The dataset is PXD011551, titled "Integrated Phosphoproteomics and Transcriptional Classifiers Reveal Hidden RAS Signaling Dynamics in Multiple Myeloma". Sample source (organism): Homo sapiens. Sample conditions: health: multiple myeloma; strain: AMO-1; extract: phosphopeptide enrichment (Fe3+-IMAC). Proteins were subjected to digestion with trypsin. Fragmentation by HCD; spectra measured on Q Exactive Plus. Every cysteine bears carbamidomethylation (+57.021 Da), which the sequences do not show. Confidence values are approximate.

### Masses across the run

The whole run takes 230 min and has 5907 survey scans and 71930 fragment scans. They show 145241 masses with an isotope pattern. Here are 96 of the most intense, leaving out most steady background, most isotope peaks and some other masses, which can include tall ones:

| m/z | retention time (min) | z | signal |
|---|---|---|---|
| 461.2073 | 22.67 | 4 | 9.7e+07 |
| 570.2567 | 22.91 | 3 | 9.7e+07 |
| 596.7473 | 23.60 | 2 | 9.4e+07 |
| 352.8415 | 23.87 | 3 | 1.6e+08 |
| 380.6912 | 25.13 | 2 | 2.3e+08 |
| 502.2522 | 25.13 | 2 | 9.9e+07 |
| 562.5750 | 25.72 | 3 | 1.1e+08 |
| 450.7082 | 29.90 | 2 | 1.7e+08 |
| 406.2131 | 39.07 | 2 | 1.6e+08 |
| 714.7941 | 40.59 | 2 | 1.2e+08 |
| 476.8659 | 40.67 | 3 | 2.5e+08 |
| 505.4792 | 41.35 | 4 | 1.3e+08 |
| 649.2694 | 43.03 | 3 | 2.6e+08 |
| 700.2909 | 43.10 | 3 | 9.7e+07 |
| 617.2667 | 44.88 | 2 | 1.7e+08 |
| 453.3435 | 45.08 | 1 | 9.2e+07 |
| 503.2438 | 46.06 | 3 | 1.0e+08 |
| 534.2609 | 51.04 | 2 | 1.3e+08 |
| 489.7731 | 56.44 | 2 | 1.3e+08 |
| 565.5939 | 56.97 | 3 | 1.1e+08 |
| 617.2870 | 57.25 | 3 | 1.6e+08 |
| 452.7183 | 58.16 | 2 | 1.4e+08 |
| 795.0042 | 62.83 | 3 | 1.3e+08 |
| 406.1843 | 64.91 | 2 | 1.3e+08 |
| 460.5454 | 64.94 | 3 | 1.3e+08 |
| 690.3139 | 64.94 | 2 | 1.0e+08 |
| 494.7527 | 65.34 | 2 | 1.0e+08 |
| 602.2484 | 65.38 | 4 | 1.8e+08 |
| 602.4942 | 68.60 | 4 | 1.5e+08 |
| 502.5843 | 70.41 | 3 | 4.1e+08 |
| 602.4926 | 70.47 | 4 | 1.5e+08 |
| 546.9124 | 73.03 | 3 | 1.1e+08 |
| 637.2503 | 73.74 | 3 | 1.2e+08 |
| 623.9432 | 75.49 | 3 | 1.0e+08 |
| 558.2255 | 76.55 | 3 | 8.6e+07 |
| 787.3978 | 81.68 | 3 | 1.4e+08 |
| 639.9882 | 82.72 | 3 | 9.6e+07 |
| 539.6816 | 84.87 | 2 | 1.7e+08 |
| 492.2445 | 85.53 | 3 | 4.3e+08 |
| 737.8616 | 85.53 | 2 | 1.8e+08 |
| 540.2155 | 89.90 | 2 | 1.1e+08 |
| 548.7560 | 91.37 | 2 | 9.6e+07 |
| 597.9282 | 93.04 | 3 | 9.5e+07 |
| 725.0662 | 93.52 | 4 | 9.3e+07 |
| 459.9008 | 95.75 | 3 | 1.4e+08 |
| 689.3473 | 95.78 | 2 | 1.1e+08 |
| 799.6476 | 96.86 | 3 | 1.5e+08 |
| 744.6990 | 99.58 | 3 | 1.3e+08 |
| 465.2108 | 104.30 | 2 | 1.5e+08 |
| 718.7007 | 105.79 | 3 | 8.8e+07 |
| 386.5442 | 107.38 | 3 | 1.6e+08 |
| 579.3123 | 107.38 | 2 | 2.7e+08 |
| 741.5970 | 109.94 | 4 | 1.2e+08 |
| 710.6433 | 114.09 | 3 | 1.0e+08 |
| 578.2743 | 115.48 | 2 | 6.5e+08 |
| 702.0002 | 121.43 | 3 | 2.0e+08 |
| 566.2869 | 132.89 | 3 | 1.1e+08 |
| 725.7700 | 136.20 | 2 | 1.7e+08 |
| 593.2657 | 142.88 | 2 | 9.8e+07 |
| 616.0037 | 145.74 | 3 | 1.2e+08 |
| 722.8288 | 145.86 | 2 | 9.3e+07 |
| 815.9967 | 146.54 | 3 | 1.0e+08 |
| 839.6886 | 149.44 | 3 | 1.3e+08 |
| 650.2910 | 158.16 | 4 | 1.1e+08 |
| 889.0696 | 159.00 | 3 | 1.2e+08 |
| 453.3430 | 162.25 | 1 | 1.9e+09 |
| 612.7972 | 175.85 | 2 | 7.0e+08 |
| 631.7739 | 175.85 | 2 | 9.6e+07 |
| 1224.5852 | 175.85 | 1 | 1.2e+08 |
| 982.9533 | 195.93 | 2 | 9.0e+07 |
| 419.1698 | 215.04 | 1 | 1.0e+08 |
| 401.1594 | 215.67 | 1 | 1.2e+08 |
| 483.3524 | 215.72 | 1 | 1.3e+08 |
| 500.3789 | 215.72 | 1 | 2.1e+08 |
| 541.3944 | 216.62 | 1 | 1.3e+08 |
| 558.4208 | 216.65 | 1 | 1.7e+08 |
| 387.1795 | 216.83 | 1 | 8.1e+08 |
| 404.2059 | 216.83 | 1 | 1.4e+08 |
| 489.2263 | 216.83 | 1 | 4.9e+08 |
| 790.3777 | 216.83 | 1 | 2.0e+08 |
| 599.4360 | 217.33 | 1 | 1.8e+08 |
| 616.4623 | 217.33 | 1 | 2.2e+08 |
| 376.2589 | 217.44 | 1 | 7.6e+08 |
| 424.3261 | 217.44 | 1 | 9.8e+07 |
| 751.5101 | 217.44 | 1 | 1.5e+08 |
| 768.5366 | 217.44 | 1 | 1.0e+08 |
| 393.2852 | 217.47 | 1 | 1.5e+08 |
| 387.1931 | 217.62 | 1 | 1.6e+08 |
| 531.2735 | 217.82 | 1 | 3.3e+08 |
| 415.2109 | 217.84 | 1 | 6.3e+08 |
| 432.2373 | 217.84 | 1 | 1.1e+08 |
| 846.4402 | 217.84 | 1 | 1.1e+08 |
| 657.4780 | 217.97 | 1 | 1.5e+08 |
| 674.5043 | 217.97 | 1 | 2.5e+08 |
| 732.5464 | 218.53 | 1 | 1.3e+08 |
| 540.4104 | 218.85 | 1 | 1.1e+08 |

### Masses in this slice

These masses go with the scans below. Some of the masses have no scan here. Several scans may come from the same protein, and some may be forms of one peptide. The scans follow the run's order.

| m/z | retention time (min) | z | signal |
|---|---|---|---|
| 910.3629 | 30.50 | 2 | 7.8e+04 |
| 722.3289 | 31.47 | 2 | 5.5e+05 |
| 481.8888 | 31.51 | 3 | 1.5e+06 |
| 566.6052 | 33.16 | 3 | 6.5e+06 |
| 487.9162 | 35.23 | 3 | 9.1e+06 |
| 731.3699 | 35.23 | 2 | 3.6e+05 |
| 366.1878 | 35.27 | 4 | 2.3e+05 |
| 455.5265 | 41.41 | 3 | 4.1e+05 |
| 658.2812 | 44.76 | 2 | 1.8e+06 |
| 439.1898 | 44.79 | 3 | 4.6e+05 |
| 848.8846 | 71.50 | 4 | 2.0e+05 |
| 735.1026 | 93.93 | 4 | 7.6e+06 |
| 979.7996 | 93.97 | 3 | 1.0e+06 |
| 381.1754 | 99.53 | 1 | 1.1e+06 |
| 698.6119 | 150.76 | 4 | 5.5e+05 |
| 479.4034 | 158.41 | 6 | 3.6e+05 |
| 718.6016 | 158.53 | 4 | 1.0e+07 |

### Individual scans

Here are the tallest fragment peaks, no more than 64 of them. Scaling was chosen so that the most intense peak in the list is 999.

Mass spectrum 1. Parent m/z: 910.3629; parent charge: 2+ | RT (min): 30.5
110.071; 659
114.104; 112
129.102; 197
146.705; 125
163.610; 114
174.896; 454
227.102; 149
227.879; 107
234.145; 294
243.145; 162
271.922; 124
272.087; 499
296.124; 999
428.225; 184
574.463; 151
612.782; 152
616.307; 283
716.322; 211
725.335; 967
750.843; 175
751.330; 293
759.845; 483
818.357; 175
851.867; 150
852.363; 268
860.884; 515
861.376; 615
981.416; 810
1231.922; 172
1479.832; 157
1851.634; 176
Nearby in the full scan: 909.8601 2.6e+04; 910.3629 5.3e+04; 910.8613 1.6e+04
Proposed sequence: SDS(+79.97)PENKYSDSTGHSK selected as M+1
Confidence: 0.90
From: WW domain-containing adapter protein with coiled-coil (WAC, Q9BTA9)
Peak assignments:
mz,ion
110.071,imm H
129.102,y1-H2O
227.102,int. PE
234.145,y2
243.145,int. NK
272.087,b3-H3PO4
428.225,y4
616.307,y6
716.322,y13-H2O²⁺
725.335,y13²⁺
759.845,y14-H3PO4²⁺
818.357,y8
860.884,precursor-H3PO4²⁺
981.416,y9

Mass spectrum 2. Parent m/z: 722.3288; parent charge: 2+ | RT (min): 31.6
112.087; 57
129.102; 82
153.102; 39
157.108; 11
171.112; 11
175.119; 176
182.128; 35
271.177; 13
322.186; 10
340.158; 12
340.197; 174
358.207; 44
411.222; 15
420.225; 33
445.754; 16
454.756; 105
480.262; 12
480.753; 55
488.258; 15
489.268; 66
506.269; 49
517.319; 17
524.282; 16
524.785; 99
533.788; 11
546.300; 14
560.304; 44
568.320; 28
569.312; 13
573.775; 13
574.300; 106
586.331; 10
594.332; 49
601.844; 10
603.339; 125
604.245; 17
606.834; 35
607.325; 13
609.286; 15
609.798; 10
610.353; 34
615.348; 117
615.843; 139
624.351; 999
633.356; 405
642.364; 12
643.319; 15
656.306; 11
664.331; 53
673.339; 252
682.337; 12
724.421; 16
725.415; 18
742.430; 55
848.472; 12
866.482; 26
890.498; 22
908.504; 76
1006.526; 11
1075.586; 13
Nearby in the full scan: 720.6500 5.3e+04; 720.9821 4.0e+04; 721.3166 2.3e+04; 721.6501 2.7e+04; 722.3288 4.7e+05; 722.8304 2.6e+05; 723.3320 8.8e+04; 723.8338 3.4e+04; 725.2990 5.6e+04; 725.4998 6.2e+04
Proposed sequence: KAAS(+79.97)PS(+79.97)PQSVRR
Confidence: 0.98
From: Serine/arginine repetitive matrix protein 1 (SRRM1, Q8IYB3)
Peak assignments:
mz,ion
112.087,imm R-NH3
157.108,y1-H2O
175.119,y1
182.128,b2-H2O
271.177,b3
340.197,b4-H3PO4
454.756,y8-H3PO4²⁺
517.319,y4
568.320,int. PQSVR
573.775,y10-H3PO4²⁺
604.245,b6-H3PO4
609.286,y11-H3PO4²⁺
673.339,precursor-H3PO4²⁺
724.421,y6-H2O
725.415,y6-NH3
742.430,y6
908.504,y8-H3PO4

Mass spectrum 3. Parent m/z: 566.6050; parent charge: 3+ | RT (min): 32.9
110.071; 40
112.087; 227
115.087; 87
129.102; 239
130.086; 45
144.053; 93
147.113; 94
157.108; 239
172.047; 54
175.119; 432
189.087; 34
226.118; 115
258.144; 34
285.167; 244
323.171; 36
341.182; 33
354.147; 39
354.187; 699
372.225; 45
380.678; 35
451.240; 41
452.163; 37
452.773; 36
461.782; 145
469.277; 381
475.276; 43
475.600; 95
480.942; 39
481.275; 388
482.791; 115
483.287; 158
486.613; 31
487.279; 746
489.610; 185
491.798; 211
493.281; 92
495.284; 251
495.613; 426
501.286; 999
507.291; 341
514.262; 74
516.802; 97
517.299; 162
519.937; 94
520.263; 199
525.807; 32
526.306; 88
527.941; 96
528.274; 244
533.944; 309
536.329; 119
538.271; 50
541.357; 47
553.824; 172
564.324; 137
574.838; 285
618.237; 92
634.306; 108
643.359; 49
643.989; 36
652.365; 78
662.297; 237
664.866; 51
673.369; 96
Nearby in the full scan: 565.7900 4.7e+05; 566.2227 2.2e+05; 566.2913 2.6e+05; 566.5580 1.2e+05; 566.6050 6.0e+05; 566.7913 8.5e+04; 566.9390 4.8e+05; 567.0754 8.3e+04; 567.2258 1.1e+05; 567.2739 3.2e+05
Proposed sequence: RQS(+79.97)PS(+79.97)PSTRPIRR
Confidence: 0.50
Could also be: RQS(+79.97)PSPS(+79.97)TRPIRR (0.40); RQS(+79.97)PSPST(+79.97)RPIRR (0.10)
The fragments leave the site open.
From: Serine/arginine repetitive matrix protein 1 (SRRM1, Q8IYB3)
Peak assignments (best match):
mz,ion
112.087,imm R-NH3
157.108,y1-H2O
175.119,y1
285.167,b2
354.187,b3-H3PO4
451.240,b4-H3PO4
452.163,b3
482.791,y8-H2O²⁺
483.287,y8-NH3²⁺
491.798,y8²⁺
526.306,y9-H3PO4²⁺
533.944,precursor-H3PO4³⁺
541.357,y4
574.838,y10-H3PO4²⁺
618.237,b5-H3PO4

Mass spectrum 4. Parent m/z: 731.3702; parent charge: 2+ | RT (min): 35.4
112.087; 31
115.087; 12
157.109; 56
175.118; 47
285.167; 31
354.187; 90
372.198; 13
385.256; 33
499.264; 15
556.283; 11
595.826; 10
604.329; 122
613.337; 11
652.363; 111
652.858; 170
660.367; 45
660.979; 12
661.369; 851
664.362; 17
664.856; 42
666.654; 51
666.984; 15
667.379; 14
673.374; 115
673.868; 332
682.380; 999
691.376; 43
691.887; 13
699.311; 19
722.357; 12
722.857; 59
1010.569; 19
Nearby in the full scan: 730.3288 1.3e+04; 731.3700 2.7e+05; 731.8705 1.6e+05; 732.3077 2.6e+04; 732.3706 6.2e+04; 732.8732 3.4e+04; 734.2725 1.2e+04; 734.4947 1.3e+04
Proposed sequence: RQSPSPS(+79.97)TRPIR
Confidence: 0.75
Could also be: RQS(+79.97)PSPSTRPIR (0.10); RQSPS(+79.97)PSTRPIR (0.05); RQSPSPST(+79.97)RPIR (0.05)
The fragments leave the site open.
From: Serine/arginine repetitive matrix protein 1 (SRRM1, Q8IYB3)
Peak assignments (best match):
mz,ion
112.087,imm R-NH3
157.109,y1-H2O
175.118,y1
285.167,b2
354.187,b3-H2O
372.198,b3
385.256,y3
556.283,b5
604.329,y11-H3PO4²⁺
682.380,precursor-H3PO4²⁺
722.357,precursor-H2O²⁺
722.857,precursor-NH3²⁺

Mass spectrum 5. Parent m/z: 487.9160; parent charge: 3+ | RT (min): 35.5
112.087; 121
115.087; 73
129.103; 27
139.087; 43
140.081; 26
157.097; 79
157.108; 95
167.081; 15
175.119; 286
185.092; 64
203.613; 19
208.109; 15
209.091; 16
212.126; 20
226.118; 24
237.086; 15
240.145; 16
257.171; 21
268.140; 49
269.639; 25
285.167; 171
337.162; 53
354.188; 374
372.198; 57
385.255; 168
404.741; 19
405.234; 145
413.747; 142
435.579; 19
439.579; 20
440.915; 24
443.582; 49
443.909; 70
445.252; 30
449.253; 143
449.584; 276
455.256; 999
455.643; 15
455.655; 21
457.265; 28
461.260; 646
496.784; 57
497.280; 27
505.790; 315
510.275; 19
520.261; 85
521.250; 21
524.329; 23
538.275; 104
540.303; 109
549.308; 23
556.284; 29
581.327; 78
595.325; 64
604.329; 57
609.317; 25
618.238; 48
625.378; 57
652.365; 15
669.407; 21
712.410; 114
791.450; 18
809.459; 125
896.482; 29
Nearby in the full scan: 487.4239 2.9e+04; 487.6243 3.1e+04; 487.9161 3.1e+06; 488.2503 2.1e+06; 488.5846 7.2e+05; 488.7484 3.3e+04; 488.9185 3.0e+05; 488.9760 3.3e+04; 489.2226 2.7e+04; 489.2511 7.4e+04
Proposed sequence: RQS(+79.97)PSPSTRPIR
Confidence: 0.95
From: Serine/arginine repetitive matrix protein 1 (SRRM1, Q8IYB3)
Peak assignments:
mz,ion
112.087,imm R-NH3
157.097,int. PS-CO
157.108,y1-H2O
167.081,int. PS-H2O
175.119,y1
185.092,int. PS
257.171,a2
268.140,b2-NH3
269.639,b5-H3PO4²⁺
285.167,b2
354.188,b3-H3PO4
385.255,y3
404.741,y7-H2O²⁺
405.234,y7-NH3²⁺
413.747,y7²⁺
455.256,precursor-H3PO4³⁺
457.265,y8²⁺
496.784,y9-H2O²⁺
497.280,y9-NH3²⁺
505.790,y9²⁺
524.329,y4-NH3
538.275,b5-H3PO4
540.303,y10-H3PO4²⁺
595.325,b11-H3PO4²⁺
604.329,y11-H3PO4²⁺
618.238,b5-H2O
625.378,y5-NH3
712.410,y6-NH3
809.459,y7-NH3

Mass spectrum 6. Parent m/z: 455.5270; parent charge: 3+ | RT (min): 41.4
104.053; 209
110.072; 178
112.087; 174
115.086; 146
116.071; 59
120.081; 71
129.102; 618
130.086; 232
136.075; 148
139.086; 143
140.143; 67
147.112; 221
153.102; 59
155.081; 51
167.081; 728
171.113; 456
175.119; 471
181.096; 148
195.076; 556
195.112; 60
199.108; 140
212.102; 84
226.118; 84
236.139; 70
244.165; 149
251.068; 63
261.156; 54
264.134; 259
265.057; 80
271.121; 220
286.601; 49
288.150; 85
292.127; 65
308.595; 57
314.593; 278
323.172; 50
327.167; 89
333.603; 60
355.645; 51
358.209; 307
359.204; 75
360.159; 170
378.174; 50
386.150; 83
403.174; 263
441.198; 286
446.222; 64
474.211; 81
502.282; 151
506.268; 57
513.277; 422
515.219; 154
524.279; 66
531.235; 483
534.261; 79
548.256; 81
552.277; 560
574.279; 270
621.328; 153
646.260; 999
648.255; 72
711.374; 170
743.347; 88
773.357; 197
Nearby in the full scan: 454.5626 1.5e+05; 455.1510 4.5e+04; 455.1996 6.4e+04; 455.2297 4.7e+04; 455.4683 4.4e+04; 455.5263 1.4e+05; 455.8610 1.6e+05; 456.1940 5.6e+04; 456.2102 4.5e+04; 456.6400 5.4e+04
Proposed sequence: MRDAGDPS(+79.97)PPNK
Confidence: 0.99
From: WW domain-containing adapter protein with coiled-coil (WAC, Q9BTA9)
Peak assignments:
mz,ion
104.053,imm M
112.087,imm R-NH3
129.102,y1-H2O
130.086,y1-NH3
147.112,y1
261.156,y2
271.121,b2-NH3
288.150,b2
358.209,y3
360.159,y6²⁺
386.150,b3-NH3
403.174,b3
474.211,b4
524.279,y5-H3PO4
531.235,b5
621.328,y6-H3PO4
646.260,b6

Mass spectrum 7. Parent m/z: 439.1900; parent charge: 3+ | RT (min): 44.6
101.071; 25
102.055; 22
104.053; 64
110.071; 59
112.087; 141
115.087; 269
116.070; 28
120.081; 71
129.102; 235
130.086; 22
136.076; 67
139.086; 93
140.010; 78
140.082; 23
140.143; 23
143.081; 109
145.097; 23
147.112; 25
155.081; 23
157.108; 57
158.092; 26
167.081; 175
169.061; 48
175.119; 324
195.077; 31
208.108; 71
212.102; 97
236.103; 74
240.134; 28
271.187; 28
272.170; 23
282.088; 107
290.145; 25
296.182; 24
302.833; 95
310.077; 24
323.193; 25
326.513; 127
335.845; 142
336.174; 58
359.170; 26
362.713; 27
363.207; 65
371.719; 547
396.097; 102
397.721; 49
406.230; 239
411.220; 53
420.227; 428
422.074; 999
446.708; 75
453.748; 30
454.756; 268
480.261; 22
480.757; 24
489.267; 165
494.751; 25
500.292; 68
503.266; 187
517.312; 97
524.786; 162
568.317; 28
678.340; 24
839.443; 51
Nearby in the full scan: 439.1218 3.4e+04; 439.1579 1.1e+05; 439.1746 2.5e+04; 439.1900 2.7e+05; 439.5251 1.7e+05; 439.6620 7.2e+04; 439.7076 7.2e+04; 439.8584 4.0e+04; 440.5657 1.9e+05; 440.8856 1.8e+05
Relative to scan 2, the neutral mass is about 128.09 Da lighter. Recurring here: that scan's y1 and y4. Moved by the same mass: that scan's b3 to 143.081 (b2 here).
Proposed sequence: AAS(+79.97)PS(+79.97)PQSVRR
Confidence: 0.99
From: Serine/arginine repetitive matrix protein 1 (SRRM1, Q8IYB3)
Peak assignments:
mz,ion
101.071,imm Q
112.087,imm R-NH3
115.087,a2
143.081,b2
157.108,y1-H2O
158.092,y1-NH3
175.119,y1
212.102,b3-H3PO4
282.088,a3
310.077,b3
323.193,y5²⁺
362.713,y6-H2O²⁺
363.207,y6-NH3²⁺
371.719,y6²⁺
406.230,y7-H3PO4²⁺
446.708,y7-NH3²⁺
454.756,y8-H3PO4²⁺
500.292,y4-NH3
517.312,y4
568.317,int. PQSVR

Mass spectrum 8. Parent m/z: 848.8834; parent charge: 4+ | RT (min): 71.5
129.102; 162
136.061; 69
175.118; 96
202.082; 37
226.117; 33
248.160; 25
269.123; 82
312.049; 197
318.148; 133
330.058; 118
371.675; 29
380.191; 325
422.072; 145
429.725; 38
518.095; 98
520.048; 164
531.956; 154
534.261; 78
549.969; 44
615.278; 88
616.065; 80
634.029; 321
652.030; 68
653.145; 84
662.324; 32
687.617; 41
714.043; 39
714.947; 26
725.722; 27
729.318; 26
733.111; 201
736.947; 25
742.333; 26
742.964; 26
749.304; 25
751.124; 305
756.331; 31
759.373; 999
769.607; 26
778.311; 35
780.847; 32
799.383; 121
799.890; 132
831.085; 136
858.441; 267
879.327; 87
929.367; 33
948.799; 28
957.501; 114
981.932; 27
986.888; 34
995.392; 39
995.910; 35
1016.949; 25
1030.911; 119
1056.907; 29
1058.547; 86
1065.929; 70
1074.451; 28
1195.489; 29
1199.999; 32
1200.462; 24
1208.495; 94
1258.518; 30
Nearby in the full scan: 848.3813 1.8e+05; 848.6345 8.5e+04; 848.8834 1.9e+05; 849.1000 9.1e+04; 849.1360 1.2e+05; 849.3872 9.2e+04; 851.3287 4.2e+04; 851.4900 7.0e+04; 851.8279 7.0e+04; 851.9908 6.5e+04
Proposed sequence: SSSQRS(+79.97)PSPGPNHTSNSSNASNATVVPQNSSAR selected as M+2
Confidence: 0.40
Could also be: S(+79.97)SSQRSPSPGPNHTSNSSNASNATVVPQNSSAR selected as M+2 (0.15); SS(+79.97)SQRSPSPGPNHTSNSSNASNATVVPQNSSAR selected as M+2 (0.10); SSS(+79.97)QRSPSPGPNHTSNSSNASNATVVPQNSSAR selected as M+2 (0.10); other (0.25)
The fragments leave the site open.
From: WW domain-containing adapter protein with coiled-coil (WAC, Q9BTA9), if the peptide is right
Peak assignments (best match):
mz,ion
175.118,y1
202.082,int. SN
226.117,int. PQ
269.123,int. GPN
371.675,y7-NH3²⁺
380.191,y7²⁺
429.725,y8²⁺
534.261,y5
615.278,b6-H3PO4
662.324,y6
687.617,b20³⁺
742.333,y7-NH3
759.373,y7
778.311,b23³⁺
799.383,b8-H3PO4
858.441,y8
879.327,b8-H2O
929.367,b18-H2O²⁺
957.501,y9
981.932,b20-H3PO4²⁺
986.888,b19-NH3²⁺
995.392,b19²⁺
1030.911,b20²⁺
1058.547,y10
1065.929,b21-NH3²⁺
1074.451,b21²⁺
1208.495,b24-H2O²⁺
1258.518,b25-NH3²⁺

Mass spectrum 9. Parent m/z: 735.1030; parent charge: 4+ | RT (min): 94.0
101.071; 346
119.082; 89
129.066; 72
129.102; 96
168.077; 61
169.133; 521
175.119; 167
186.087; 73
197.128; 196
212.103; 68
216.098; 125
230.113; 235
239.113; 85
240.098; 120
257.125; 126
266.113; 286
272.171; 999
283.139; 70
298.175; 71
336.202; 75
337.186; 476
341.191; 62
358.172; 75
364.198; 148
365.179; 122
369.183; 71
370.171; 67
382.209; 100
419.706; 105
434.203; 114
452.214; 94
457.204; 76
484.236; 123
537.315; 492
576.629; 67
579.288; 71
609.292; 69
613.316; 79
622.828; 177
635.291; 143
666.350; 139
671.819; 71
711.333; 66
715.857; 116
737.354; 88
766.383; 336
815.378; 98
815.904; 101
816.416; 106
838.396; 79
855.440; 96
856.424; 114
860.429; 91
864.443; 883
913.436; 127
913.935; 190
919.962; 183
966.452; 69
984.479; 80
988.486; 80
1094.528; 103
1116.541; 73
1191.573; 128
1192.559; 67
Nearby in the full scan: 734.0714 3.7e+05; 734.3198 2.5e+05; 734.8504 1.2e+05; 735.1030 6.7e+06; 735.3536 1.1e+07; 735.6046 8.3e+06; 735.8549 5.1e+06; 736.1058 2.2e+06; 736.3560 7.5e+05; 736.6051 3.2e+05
Proposed sequence: QGPVSQSATQQPVTADKQQGHEPVS(+79.97)PR
Confidence: 0.99
From: WW domain-containing adapter protein with coiled-coil (WAC, Q9BTA9)
Peak assignments:
mz,ion
101.071,a1
168.077,b2-H2O
169.133,int. PV-CO
175.119,y1
186.087,b2
197.128,int. PV
212.103,int. TQ-H2O
216.098,int. SQ
230.113,int. TQ
257.125,int. QQ
266.113,b3-NH3
272.171,y2
283.139,b3
298.175,int. PVT
341.191,y3-H3PO4
358.172,int. TQQ
364.198,b4-H2O
365.179,b4-NH3
382.209,b4
452.214,b5-NH3
537.315,y5-H3PO4
579.288,b6-H2O
609.292,y16³⁺
622.828,y11-H3PO4²⁺
635.291,y5
666.350,y6-H3PO4
671.819,y11²⁺
715.857,y13-H3PO4²⁺
737.354,b8-H2O
766.383,y14-H3PO4²⁺
815.378,y14²⁺
838.396,b9-H2O
856.424,b9
860.429,y8-H3PO4
864.443,y16-H3PO4²⁺
913.436,y16²⁺
913.935,y16²⁺+i
966.452,b10-H2O
984.479,b10
988.486,y9-H3PO4
1094.528,b11-H2O
1116.541,y10-H3PO4
1191.573,b12-H2O
1192.559,b12-NH3

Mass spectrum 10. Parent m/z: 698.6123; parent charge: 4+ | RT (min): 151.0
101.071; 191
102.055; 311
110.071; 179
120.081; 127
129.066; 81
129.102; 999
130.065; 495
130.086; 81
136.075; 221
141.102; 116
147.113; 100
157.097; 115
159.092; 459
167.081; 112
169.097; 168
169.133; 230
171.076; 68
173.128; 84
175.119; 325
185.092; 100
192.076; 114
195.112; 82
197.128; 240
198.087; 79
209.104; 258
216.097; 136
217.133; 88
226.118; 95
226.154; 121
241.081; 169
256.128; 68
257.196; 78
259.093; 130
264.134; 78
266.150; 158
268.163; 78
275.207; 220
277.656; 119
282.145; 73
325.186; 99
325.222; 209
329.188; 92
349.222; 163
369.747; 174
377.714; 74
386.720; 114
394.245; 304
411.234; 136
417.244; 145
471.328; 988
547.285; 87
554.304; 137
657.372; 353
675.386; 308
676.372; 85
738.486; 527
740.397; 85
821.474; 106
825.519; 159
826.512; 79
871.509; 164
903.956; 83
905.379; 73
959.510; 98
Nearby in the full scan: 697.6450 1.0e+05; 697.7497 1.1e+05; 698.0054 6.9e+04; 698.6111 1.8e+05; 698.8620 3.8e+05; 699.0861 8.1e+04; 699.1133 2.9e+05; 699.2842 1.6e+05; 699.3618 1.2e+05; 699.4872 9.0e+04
Proposed sequence: KPPAPPSPVQSQSPS(+79.97)TNWSPAVPVKK
Confidence: 0.45
Could also be: KPPAPPSPVQSQS(+79.97)PSTNWSPAVPVKK (0.25); KPPAPPSPVQSQSPST(+79.97)NWSPAVPVKK (0.20); other (0.10)
The fragments leave the site open.
From: Serine/arginine repetitive matrix protein 1 (SRRM1, Q8IYB3)
Peak assignments (best match):
mz,ion
101.071,imm Q
129.102,y1-H2O
130.086,y1-NH3
147.113,y1
159.092,imm W
226.154,b2
256.128,int. SPA
257.196,y2-H2O
264.134,int. PPS-H2O
266.150,int. PPA
268.163,int. PAV
275.207,y2
282.145,int. PPS
325.186,int. PVQ
325.222,int. PVK
329.188,b7-H2O²⁺
369.747,y7²⁺
377.714,b8-H2O²⁺
386.720,b8²⁺
394.245,b4
471.328,y4
547.285,int. PPAPPS
657.372,b7-H2O
675.386,b7
738.486,y7
740.397,y14-H3PO4²⁺
825.519,y8
871.509,b9

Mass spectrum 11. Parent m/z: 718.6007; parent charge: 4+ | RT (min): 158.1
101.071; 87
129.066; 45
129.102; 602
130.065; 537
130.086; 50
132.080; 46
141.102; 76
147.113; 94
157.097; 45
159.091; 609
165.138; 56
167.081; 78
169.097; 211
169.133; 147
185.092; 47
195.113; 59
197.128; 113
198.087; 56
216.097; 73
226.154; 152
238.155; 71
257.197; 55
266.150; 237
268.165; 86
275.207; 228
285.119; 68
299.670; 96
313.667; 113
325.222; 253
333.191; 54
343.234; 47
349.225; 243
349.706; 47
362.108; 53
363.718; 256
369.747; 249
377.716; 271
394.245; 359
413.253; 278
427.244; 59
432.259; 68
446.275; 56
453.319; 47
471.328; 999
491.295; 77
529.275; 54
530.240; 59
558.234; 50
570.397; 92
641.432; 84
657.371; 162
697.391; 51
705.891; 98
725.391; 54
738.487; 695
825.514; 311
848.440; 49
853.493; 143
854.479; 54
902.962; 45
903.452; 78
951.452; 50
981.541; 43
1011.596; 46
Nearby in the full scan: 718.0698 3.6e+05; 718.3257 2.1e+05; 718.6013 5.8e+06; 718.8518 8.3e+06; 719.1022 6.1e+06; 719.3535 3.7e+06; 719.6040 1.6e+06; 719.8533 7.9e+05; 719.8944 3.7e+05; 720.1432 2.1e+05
Proposed sequence: KPPAPPS(+79.97)PVQSQS(+79.97)PSTNWSPAVPVKK
Confidence: 0.60
Could also be: KPPAPPS(+79.97)PVQS(+79.97)QSPSTNWSPAVPVKK (0.20); KPPAPPS(+79.97)PVQSQSPS(+79.97)TNWSPAVPVKK (0.15); KPPAPPS(+79.97)PVQSQSPST(+79.97)NWSPAVPVKK (0.05)
The fragments leave the site open.
From: Serine/arginine repetitive matrix protein 1 (SRRM1, Q8IYB3)
Peak assignments (best match):
mz,ion
101.071,imm Q
129.102,y1-H2O
130.086,y1-NH3
141.102,int. PA-CO
147.113,y1
157.097,int. PS-CO
159.091,imm W
167.081,int. PS-H2O
169.097,int. PA
169.133,int. PV-CO
185.092,int. PS
195.113,int. PP
197.128,int. PV
198.087,int. QS-H2O
216.097,int. QS
226.154,b2
257.197,y2-H2O
266.150,int. PPA
268.165,int. PAV
275.207,y2
325.222,int. PVK
362.108,int. PPS(+79.97)
369.747,y7²⁺
377.716,b8-H3PO4²⁺
394.245,b4
453.319,y4-H2O
471.328,y4
491.295,b5
558.234,int. PPS(+79.97)PV
570.397,y5
641.432,y6
705.891,y13²⁺
738.487,y7
825.514,y8
853.493,b9-H3PO4
981.541,b10-H3PO4
1011.596,y9

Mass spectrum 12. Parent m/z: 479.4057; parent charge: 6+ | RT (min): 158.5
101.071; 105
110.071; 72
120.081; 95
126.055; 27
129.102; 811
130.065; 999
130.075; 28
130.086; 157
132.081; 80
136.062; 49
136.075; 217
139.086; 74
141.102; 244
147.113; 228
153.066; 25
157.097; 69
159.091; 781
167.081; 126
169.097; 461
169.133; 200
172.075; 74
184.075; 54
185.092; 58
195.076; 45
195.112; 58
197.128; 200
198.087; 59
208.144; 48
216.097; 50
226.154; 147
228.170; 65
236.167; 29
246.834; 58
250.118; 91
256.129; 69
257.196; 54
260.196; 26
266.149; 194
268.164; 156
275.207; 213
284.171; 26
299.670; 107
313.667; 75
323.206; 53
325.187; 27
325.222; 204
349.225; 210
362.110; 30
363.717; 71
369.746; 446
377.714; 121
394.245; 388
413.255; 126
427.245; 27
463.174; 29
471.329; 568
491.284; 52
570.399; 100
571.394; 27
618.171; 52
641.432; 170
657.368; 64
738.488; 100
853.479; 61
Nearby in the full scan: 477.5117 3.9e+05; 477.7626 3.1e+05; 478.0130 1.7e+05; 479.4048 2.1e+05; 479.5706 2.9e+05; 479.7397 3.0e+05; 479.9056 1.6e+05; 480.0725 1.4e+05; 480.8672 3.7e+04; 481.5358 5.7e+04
Proposed sequence: KPPAPPS(+79.97)PVQSQSPS(+79.97)TNWSPAVPVKK
Confidence: 0.30
Could also be: KPPAPPS(+79.97)PVQSQS(+79.97)PSTNWSPAVPVKK (0.25); KPPAPPS(+79.97)PVQSQSPST(+79.97)NWSPAVPVKK (0.20); KPPAPPS(+79.97)PVQSQSPSTNWS(+79.97)PAVPVKK (0.15)
The fragments leave the site open.
From: Serine/arginine repetitive matrix protein 1 (SRRM1, Q8IYB3)
Peak assignments (best match):
mz,ion
101.071,imm Q
129.102,y1-H2O
130.086,y1-NH3
141.102,int. PA-CO
147.113,y1
157.097,int. SP-CO
159.091,imm W
167.081,int. SP-H2O
169.097,int. PA
169.133,int. PV-CO
185.092,int. SP
195.112,int. PP
197.128,int. PV
198.087,int. QS-H2O
208.144,b2-H2O
216.097,int. QS
226.154,b2
228.170,int. VK
236.167,y4²⁺
246.834,y7³⁺
256.129,int. SPA
257.196,y2-H2O
266.149,int. PPA
268.164,int. PAV
275.207,y2
323.206,b3
325.187,int. PVQ
325.222,int. PVK
362.110,int. PPS(+79.97)
369.746,y7²⁺
377.714,b8-H3PO4²⁺
394.245,b4
427.245,b9-H3PO4²⁺
471.329,y4
491.284,b10-H3PO4²⁺
570.399,y5
641.432,y6
657.368,b7-H3PO4
738.488,y7

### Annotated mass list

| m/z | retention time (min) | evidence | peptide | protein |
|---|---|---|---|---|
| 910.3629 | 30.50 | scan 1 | SDS(+79.97)PENKYSDSTGHSK selected as M+1 | WAC |
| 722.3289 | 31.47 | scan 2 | KAAS(+79.97)PS(+79.97)PQSVRR | SRRM1 |
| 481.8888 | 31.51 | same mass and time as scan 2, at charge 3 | KAAS(+79.97)PS(+79.97)PQSVRR | SRRM1 |
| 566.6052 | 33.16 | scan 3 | RQS(+79.97)PS(+79.97)PSTRPIRR (site uncertain) | SRRM1 |
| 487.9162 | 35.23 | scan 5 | RQS(+79.97)PSPSTRPIR | SRRM1 |
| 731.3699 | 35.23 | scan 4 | RQSPSPS(+79.97)TRPIR (site uncertain) | SRRM1 |
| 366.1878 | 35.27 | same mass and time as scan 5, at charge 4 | RQS(+79.97)PSPSTRPIR | SRRM1 |
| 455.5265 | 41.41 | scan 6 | MRDAGDPS(+79.97)PPNK | WAC |
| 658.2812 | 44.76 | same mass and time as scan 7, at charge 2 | AAS(+79.97)PS(+79.97)PQSVRR | SRRM1 |
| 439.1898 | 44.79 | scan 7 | AAS(+79.97)PS(+79.97)PQSVRR | SRRM1 |
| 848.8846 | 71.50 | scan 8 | SSSQRS(+79.97)PSPGPNHTSNSSNASNATVVPQNSSAR selected as M+2 (only a guess) | WAC, if the peptide is right |
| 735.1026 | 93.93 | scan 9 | QGPVSQSATQQPVTADKQQGHEPVS(+79.97)PR | WAC |
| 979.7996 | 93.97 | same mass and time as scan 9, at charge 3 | QGPVSQSATQQPVTADKQQGHEPVS(+79.97)PR | WAC |
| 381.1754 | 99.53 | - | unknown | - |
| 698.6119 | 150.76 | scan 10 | KPPAPPSPVQSQSPS(+79.97)TNWSPAVPVKK (site uncertain) | SRRM1 |
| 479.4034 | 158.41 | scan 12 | KPPAPPS(+79.97)PVQSQSPS(+79.97)TNWSPAVPVKK (site uncertain) | SRRM1 |
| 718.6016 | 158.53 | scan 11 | KPPAPPS(+79.97)PVQSQS(+79.97)PSTNWSPAVPVKK (site uncertain) | SRRM1 |

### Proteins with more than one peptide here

- Scans 1, 6 and 9: 3 peptides of WW domain-containing adapter protein with coiled-coil (WAC, Q9BTA9). These scans cover residues 46-57, 62-77 and 487-513 of its 647 residues. Scan 8 may belong here too.
- Scans 2, 3, 4, 5, 7, 10, 11 and 12: 5 peptides of Serine/arginine repetitive matrix protein 1 (SRRM1, Q8IYB3). These scans cover residues 711-723, 735-746 and 763-788 of its 904 residues.